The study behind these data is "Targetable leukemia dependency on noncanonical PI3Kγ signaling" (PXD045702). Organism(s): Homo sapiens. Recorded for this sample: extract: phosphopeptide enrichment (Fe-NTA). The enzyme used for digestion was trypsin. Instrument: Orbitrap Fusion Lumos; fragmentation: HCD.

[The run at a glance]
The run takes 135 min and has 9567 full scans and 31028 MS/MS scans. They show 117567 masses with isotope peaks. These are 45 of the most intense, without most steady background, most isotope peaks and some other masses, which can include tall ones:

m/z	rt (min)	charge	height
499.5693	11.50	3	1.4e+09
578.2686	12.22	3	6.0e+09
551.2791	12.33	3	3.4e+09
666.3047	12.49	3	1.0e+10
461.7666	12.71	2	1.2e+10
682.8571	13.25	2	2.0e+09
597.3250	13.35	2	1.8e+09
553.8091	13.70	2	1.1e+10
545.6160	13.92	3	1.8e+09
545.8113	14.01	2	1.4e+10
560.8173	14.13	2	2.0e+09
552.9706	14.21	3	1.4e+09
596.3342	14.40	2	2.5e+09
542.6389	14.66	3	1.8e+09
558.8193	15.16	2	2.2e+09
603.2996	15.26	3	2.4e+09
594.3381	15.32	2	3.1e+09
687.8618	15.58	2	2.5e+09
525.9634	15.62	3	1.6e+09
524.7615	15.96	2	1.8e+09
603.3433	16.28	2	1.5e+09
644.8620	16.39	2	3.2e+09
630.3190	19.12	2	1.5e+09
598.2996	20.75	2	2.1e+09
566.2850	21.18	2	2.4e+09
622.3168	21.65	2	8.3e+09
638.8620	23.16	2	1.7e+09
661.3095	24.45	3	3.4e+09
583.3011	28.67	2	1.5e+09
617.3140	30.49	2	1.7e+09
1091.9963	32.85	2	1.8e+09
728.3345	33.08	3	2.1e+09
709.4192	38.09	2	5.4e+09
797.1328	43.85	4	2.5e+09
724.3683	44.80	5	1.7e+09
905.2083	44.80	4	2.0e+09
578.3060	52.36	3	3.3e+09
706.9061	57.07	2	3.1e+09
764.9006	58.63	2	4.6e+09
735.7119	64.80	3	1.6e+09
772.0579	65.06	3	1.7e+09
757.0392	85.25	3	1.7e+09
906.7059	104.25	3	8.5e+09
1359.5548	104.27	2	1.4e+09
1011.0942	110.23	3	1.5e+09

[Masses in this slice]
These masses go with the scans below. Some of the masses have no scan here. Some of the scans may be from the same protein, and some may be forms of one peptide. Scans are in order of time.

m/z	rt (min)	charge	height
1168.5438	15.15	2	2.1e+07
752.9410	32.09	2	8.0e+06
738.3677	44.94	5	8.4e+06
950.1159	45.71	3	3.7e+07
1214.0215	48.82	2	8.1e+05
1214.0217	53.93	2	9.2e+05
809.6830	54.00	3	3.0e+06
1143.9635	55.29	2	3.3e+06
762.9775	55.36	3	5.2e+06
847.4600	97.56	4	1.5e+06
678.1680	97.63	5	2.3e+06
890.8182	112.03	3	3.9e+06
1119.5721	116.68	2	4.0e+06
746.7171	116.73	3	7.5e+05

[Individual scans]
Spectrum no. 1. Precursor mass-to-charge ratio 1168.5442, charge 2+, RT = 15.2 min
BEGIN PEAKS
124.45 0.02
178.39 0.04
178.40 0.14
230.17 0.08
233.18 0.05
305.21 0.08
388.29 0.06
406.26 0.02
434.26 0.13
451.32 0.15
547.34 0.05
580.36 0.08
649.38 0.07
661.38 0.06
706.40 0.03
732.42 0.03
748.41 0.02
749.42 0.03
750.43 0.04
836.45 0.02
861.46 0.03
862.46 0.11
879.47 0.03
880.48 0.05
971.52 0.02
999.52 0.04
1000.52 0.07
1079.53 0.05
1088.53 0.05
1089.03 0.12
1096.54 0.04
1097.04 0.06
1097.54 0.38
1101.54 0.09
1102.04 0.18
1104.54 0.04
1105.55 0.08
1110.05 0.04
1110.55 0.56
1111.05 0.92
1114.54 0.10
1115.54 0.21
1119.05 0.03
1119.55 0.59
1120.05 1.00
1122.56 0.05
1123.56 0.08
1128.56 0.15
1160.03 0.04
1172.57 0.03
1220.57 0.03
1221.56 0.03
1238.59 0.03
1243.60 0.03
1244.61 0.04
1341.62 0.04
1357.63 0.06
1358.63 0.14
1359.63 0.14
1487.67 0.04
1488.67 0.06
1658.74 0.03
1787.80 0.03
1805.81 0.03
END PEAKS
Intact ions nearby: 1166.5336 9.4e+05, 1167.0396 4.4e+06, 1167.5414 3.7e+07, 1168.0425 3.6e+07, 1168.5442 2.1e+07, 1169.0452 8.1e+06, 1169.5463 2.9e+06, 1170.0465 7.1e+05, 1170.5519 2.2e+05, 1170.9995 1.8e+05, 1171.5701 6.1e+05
Best hit: [+304.2071]-ELNSNHDGADETS[+79.9663]EK[+304.2071] with an M+2 precursor, probability 90%; [+304.2071]-ELNSNHDGADET[+79.9663]SEK[+304.2071] with an M+2 precursor, probability 10%
Too few site-determining ions to place the modification firmly.
Marked peaks for the leading candidate: 451.32 -> y1; 580.36 -> y2; 434.26 -> b1; 547.34 -> b2; 661.38 -> b3; 748.41 -> b4; 862.46 -> b5; 999.52 -> b6; 1114.54 -> b7; 1357.63 -> b10; 649.38 -> y3-H3PO4; 750.43 -> y4-H3PO4; 879.47 -> y5-H3PO4; 1122.56 -> y8-H3PO4; 1488.67 -> y11-H3PO4; 1096.54 -> b7-H2O; 406.26 -> a1; 971.52 -> a6; 305.21 -> tag ion; 749.42 -> b4 isotope; 880.48 -> y5-H3PO4 isotope; 1000.52 -> b6 isotope; 1097.54 -> b7-H2O isotope; 1115.54 -> b7 isotope; 1123.56 -> y8-H3PO4 isotope; 1358.63 -> b10 isotope; 1359.63 -> b10 2nd isotope

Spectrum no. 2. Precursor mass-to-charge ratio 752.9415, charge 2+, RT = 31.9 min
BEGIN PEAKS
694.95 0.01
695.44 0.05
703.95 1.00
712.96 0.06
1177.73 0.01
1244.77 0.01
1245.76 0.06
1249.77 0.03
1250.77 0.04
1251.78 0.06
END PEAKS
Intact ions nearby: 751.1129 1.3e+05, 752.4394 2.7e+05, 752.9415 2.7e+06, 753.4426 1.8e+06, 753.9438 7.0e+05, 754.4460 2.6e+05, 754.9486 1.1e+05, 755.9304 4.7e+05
Best hit: [+304.2071]-AELK[+304.2071]LS[+79.9663]R, probability 60%
Marked peaks: 703.95 -> precursor-H3PO4 2+

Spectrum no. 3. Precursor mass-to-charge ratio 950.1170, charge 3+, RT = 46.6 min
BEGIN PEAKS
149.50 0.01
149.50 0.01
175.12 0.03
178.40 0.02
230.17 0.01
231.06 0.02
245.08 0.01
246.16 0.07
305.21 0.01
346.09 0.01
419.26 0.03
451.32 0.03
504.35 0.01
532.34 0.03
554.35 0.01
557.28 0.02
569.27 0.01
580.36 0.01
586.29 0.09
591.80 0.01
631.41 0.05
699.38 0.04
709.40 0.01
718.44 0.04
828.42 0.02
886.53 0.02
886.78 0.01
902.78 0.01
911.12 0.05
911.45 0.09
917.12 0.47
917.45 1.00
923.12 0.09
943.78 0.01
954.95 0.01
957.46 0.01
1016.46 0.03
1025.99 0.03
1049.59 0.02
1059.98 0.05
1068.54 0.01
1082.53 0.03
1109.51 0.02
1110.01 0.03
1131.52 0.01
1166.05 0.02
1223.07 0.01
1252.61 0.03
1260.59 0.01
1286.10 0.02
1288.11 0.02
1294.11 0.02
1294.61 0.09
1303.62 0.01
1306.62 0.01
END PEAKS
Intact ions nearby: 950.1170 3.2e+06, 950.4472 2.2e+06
Best hit: [+304.2071]-NLVSPAYC[+57.0215]TQES[+79.9663]REEIPGGEAR with an M+1 precursor, probability 95%; [+304.2071]-NLVSPAYC[+57.0215]T[+79.9663]QESREEIPGGEAR with an M+1 precursor, probability 5%
Too few site-determining ions to place the modification firmly.
Marked peaks for the leading candidate: 175.12 -> y1; 246.16 -> y2; 586.29 -> y6; 699.38 -> y7; 828.42 -> y8; 957.46 -> y9; 557.28 -> y10 2+; 419.26 -> b1; 532.34 -> b2; 631.41 -> b3; 718.44 -> b4; 886.53 -> b6; 1049.59 -> b7; 1131.52 -> b16 2+; 569.27 -> y6-NH3; 591.80 -> y11-H3PO4 2+; 1016.46 -> y18-H3PO4 2+; 1059.98 -> y19-H3PO4 2+; 1109.51 -> y20-H3PO4 2+; 1166.05 -> y21-H3PO4 2+; 1025.99 -> b15-H3PO4 2+; 1082.53 -> b16-H3PO4 2+; 1252.61 -> b20-H3PO4 2+; 504.35 -> a2; 917.12 -> precursor-H3PO4 3+; 943.78 -> precursor-H2O 3+; 305.21 -> tag ion; 917.45 -> precursor-H3PO4 3+ isotope; 1110.01 -> y20-H3PO4 2+ isotope

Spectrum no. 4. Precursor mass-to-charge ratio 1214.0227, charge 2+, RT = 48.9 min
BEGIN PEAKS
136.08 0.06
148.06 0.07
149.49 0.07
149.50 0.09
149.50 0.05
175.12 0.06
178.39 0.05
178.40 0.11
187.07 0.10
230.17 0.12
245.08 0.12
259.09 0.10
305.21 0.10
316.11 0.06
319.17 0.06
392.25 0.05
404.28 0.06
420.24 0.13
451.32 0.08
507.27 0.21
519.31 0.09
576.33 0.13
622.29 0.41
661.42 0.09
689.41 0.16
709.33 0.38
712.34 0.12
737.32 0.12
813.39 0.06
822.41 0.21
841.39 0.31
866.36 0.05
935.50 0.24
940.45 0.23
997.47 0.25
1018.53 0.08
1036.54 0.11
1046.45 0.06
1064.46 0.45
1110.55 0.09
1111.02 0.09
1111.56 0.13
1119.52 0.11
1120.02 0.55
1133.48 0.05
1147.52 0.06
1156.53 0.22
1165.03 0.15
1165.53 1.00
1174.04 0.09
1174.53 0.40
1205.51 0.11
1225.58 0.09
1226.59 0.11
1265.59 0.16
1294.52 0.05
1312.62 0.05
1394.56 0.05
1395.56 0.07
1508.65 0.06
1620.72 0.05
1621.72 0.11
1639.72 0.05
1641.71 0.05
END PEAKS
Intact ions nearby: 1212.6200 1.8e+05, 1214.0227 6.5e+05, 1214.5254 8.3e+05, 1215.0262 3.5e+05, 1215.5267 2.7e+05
Best hit: [+304.2071]-SDSDLLTC[+57.0215]S[+79.9663]PTEDATMGSR, probability 99%
Marked peaks: 175.12 -> y1; 319.17 -> y3; 622.29 -> y6; 737.32 -> y7; 866.36 -> y8; 1064.46 -> y10; 392.25 -> b1; 507.27 -> b2; 709.33 -> b4; 822.41 -> b5; 935.50 -> b6; 1036.54 -> b7; 1046.45 -> y10-H2O; 1133.48 -> y11-H3PO4; 1394.56 -> y13-H3PO4; 1620.72 -> y15-H3PO4; 1018.53 -> b7-H2O; 1265.59 -> b9-H3PO4; 1165.03 -> precursor-H3PO4 2+; 1205.51 -> precursor-NH3 2+; 316.11 -> int EDA; 305.21 -> tag ion; 1395.56 -> y13-H3PO4 isotope

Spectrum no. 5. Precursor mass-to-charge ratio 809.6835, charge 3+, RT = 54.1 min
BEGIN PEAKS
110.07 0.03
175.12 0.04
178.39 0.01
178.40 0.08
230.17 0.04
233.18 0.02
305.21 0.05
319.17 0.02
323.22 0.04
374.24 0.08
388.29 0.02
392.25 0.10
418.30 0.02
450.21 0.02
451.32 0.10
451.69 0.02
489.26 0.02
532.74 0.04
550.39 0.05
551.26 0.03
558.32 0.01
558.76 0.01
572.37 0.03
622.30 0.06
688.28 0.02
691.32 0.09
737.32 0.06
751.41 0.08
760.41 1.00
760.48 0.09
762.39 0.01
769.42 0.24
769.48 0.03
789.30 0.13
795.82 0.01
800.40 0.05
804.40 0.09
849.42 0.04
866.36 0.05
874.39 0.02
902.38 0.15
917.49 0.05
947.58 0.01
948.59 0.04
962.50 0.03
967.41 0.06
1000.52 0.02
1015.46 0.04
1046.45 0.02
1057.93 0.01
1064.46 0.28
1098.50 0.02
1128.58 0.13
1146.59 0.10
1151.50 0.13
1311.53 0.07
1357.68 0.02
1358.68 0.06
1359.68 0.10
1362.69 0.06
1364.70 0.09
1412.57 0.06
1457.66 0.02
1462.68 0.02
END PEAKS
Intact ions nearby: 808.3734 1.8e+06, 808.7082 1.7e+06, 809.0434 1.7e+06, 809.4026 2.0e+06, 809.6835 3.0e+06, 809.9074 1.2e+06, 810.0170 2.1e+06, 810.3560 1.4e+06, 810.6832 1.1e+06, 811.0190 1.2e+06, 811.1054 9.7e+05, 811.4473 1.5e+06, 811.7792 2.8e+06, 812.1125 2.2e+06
The same neutral mass as scan 4, in a different charge state, but 5 min later. A modification may sit on another residue here, which would move the fragments between the two sites. Shared peaks include that scan's b1, y1, y3, y6, y7, y8 and y10.
Best hit: [+304.2071]-SDS[+79.9663]DLLTC[+57.0215]SPTEDATMGSR, probability 85%; [+304.2071]-S[+79.9663]DSDLLTC[+57.0215]SPTEDATMGSR, probability 15%
Too few site-determining ions to place the modification firmly.
Marked peaks for the leading candidate: 175.12 -> y1; 319.17 -> y3; 450.21 -> y4; 551.26 -> y5; 622.30 -> y6; 737.32 -> y7; 866.36 -> y8; 967.41 -> y9; 1064.46 -> y10; 532.74 -> y10 2+; 1151.50 -> y11; 1311.53 -> y12; 1412.57 -> y13; 392.25 -> b1; 789.30 -> b4; 902.38 -> b5; 1015.46 -> b6; 1046.45 -> y10-H2O; 489.26 -> b2-H2O; 691.32 -> b4-H3PO4; 804.40 -> b5-H3PO4; 917.49 -> b6-H3PO4; 1098.50 -> b7-H2O; 874.39 -> a5; 305.21 -> tag ion

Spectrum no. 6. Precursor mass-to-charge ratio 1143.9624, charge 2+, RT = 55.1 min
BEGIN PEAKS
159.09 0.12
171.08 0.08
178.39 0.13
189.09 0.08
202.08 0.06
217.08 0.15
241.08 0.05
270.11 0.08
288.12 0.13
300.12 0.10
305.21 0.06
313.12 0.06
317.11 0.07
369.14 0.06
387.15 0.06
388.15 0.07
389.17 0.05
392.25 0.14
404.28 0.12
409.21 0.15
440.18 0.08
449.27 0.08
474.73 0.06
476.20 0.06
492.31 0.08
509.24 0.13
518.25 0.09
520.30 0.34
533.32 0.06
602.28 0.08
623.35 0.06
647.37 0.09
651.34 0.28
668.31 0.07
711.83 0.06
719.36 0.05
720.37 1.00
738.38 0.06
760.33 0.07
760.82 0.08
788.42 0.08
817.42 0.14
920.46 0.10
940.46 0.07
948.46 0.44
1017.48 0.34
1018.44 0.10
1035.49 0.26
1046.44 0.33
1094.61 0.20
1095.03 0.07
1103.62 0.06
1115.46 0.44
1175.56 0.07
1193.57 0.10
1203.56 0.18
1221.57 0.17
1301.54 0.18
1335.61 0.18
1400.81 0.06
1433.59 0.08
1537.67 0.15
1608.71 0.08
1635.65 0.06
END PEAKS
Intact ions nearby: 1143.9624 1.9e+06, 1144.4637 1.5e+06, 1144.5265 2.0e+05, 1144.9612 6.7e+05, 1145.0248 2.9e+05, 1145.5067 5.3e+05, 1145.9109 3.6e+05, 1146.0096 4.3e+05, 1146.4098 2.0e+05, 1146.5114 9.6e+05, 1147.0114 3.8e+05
Best hit: [+304.2071]-SGAMS[+79.9663]PMSWNSDASTSEAS, probability 99%
Marked peaks: 392.25 -> b1; 449.27 -> b2; 520.30 -> b3; 651.34 -> b4; 1046.44 -> b7; 1433.59 -> b10; 1635.65 -> b12; 288.12 -> y3-H2O; 476.20 -> y5-H2O; 720.37 -> b5-H3PO4; 817.42 -> b6-H3PO4; 948.46 -> b7-H3PO4; 1035.49 -> b8-H3PO4; 1115.46 -> b8-H2O; 1221.57 -> b9-H3PO4; 1301.54 -> b9-H2O; 1335.61 -> b10-H3PO4; 1537.67 -> b12-H3PO4; 1608.71 -> b13-H3PO4; 492.31 -> a3; 623.35 -> a4; 1018.44 -> a7; 171.08 -> int ST-H2O; 189.09 -> int ST; 202.08 -> int NS; 217.08 -> int SE; 317.11 -> int NSD; 388.15 -> int NSDA; 389.17 -> int TSEA; 159.09 -> W immonium; 305.21 -> tag ion

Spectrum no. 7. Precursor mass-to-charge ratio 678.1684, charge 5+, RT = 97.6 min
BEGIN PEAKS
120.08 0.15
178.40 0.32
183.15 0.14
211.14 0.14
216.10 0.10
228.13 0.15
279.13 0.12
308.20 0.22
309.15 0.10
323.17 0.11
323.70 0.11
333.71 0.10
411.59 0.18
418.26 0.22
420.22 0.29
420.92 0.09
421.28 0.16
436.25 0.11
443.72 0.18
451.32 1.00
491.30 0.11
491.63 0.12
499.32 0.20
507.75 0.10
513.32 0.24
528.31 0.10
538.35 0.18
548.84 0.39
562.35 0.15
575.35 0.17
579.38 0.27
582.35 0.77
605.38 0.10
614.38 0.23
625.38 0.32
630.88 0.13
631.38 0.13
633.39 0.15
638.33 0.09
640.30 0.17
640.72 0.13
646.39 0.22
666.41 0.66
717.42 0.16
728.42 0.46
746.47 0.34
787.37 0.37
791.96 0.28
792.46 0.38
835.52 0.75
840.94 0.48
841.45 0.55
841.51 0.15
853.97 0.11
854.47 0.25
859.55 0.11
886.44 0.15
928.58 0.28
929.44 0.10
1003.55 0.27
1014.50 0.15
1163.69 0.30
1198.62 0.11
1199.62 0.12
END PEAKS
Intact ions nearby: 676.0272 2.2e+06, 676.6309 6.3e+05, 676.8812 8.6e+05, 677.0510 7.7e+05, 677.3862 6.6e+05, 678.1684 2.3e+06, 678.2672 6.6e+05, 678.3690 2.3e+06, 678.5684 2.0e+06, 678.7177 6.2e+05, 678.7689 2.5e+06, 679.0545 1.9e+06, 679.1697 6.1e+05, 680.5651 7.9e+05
Best hit: [+304.2071]-EVDK[+304.2071]T[+79.9663]PPPQPPLISSMDSISQK[+304.2071], probability 90%
Marked peaks: 451.32 -> y1; 579.38 -> y2; 666.41 -> y3; 333.71 -> y3 2+; 1199.62 -> y8; 853.97 -> y13 2+; 840.94 -> b9 2+; 562.35 -> y2-NH3; 1163.69 -> b5-H3PO4; 582.35 -> b5-H3PO4 2+; 630.88 -> b6-H3PO4 2+; 791.96 -> b9-H3PO4 2+; 308.20 -> int PPL; 323.17 -> int PPQ; 420.22 -> int PPPQ; 421.28 -> int PPLI; 436.25 -> int QPPL; 646.39 -> int PQPPLI; 631.38 -> b6-H3PO4 2+ isotope; 792.46 -> b9-H3PO4 2+ isotope; 841.45 -> b9 2+ isotope

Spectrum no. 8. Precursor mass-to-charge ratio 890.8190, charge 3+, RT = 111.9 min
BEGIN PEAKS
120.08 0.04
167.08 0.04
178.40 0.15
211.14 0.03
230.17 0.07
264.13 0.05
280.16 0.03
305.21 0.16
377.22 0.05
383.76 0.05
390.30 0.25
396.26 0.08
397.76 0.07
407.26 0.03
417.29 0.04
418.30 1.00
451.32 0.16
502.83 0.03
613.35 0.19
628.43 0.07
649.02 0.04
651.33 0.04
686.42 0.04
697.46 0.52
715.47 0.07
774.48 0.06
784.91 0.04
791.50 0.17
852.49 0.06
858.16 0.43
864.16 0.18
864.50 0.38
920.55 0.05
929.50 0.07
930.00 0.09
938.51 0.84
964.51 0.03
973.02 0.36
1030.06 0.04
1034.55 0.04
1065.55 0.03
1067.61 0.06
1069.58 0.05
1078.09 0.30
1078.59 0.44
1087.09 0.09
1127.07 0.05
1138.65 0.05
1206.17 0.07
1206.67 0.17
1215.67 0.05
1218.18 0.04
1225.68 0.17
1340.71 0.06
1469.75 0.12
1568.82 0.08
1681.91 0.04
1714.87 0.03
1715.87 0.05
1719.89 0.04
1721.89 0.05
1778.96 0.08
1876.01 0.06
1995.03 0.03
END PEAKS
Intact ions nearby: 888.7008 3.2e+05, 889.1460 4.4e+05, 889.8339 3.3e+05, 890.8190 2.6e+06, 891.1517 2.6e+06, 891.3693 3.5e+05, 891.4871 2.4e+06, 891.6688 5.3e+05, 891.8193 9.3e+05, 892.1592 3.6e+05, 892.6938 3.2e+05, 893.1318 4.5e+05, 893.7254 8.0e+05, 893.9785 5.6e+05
Best hit: [+304.2071]-LPLS[+79.9663]PPLVEDSAFEPSRK[+304.2071], probability 99%
Marked peaks: 451.32 -> y1; 791.50 -> y4; 396.26 -> y4 2+; 920.55 -> y5; 1067.61 -> y6; 1138.65 -> y7; 1225.68 -> y8; 613.35 -> y8 2+; 1340.71 -> y9; 1469.75 -> y10; 1568.82 -> y11; 784.91 -> y11 2+; 1681.91 -> y12; 1778.96 -> y13; 1876.01 -> y14; 938.51 -> y14 2+; 1127.07 -> y17 2+; 418.30 -> b1; 628.43 -> b3; 774.48 -> y4-NH3; 929.50 -> y14-H2O 2+; 930.00 -> y14-NH3 2+; 973.02 -> y15-H3PO4 2+; 1078.09 -> y17-H3PO4 2+; 697.46 -> b4-H3PO4; 390.30 -> a1; 858.16 -> precursor-H3PO4 3+; 211.14 -> int PL; 407.26 -> int PPLV; 651.33 -> int PPLVED; 120.08 -> F immonium; 305.21 -> tag ion; 1078.59 -> y17-H3PO4 2+ isotope

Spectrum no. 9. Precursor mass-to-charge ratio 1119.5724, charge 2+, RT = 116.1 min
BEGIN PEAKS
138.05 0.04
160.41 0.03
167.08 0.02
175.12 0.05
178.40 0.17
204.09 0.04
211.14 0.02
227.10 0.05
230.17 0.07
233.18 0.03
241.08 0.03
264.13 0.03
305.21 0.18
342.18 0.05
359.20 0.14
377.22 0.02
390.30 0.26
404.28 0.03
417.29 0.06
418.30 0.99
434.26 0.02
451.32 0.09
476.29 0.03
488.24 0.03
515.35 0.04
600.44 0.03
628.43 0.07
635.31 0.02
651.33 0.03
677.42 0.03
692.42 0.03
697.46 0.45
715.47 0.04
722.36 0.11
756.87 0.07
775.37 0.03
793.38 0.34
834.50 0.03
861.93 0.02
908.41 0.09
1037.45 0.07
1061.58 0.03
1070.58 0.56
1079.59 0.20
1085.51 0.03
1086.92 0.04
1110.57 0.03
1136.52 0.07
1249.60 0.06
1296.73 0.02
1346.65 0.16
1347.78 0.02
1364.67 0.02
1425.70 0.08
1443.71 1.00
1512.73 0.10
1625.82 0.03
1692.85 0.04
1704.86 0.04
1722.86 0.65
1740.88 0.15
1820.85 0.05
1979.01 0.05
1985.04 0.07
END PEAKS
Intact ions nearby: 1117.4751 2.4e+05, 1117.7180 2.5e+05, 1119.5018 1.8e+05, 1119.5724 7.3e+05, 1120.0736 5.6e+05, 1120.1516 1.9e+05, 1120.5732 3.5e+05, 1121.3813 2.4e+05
Compared with scan 8, the neutral mass is about 432.30 Da lighter. Shared peaks include that scan's b1 and b3. Shifted by that mass: that scan's y4 to 359.20 (y3 here), y5 to 488.24 (y4 here), y6 to 635.31 (y5 here), y8 to 793.38 (y7 here), y9 to 908.41 (y8 here).
Best hit: [+304.2071]-LPLS[+79.9663]PPLVEDSAFEPSR, probability 99%
Marked peaks: 175.12 -> y1; 359.20 -> y3; 488.24 -> y4; 635.31 -> y5; 793.38 -> y7; 908.41 -> y8; 1037.45 -> y9; 1136.52 -> y10; 1249.60 -> y11; 1346.65 -> y12; 1443.71 -> y13; 722.36 -> y13 2+; 1820.85 -> y16; 418.30 -> b1; 515.35 -> b2; 628.43 -> b3; 342.18 -> y3-NH3; 775.37 -> y7-H2O; 1425.70 -> y13-H2O; 1512.73 -> y14-H3PO4; 756.87 -> y14-H3PO4 2+; 1625.82 -> y15-H3PO4; 1722.86 -> y16-H3PO4; 861.93 -> y16-H3PO4 2+; 697.46 -> b4-H3PO4; 1347.78 -> b10-H3PO4; 390.30 -> a1; 600.44 -> a3; 1070.58 -> precursor-H3PO4 2+; 1110.57 -> precursor-H2O 2+; 211.14 -> int PL; 227.10 -> int EP; 651.33 -> int PPLVED; 305.21 -> tag ion

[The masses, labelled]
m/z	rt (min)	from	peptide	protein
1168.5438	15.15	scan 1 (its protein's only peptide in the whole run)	[+304.2071]-ELNSNHDGADETS[+79.9663]EK[+304.2071] with an M+2 precursor (site uncertain)	SET (rests on one peptide)
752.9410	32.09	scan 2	[+304.2071]-AELK[+304.2071]LS[+79.9663]R (uncertain)	ANKS1A, if the peptide is right
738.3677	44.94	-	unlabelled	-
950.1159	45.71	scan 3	[+304.2071]-NLVSPAYC[+57.0215]TQES[+79.9663]REEIPGGEAR with an M+1 precursor (site uncertain)	TXLNG
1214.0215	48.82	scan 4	[+304.2071]-SDSDLLTC[+57.0215]S[+79.9663]PTEDATMGSR	ANKS1A
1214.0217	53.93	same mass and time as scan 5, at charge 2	[+304.2071]-SDS[+79.9663]DLLTC[+57.0215]SPTEDATMGSR (site uncertain)	ANKS1A
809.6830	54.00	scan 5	[+304.2071]-SDS[+79.9663]DLLTC[+57.0215]SPTEDATMGSR (site uncertain)	ANKS1A
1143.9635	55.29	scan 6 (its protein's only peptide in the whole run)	[+304.2071]-SGAMS[+79.9663]PMSWNSDASTSEAS	FADD (rests on one peptide)
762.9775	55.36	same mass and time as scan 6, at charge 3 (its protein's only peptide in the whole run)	[+304.2071]-SGAMS[+79.9663]PMSWNSDASTSEAS	FADD (rests on one peptide)
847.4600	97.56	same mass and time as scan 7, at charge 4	[+304.2071]-EVDK[+304.2071]T[+79.9663]PPPQPPLISSMDSISQK[+304.2071]	ANKS1A
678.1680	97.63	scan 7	[+304.2071]-EVDK[+304.2071]T[+79.9663]PPPQPPLISSMDSISQK[+304.2071]	ANKS1A
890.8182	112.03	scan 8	[+304.2071]-LPLS[+79.9663]PPLVEDSAFEPSRK[+304.2071]	MOCS2
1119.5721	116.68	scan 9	[+304.2071]-LPLS[+79.9663]PPLVEDSAFEPSR	MOCS2
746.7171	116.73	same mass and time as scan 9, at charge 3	[+304.2071]-LPLS[+79.9663]PPLVEDSAFEPSR	MOCS2

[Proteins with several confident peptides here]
- Scans 4, 5 and 7: 2 peptides of Ankyrin repeat and SAM domain-containing protein 1A (ANKS1A, Q92625). These scans cover residues 314-335 and 626-644 of its 1134 residues. Scan 2 may belong here too.
- Scans 8 and 9: 2 peptides of Molybdopterin synthase catalytic subunit (MOCS2, O96007). These scans cover residues 17-34 of its 188 residues.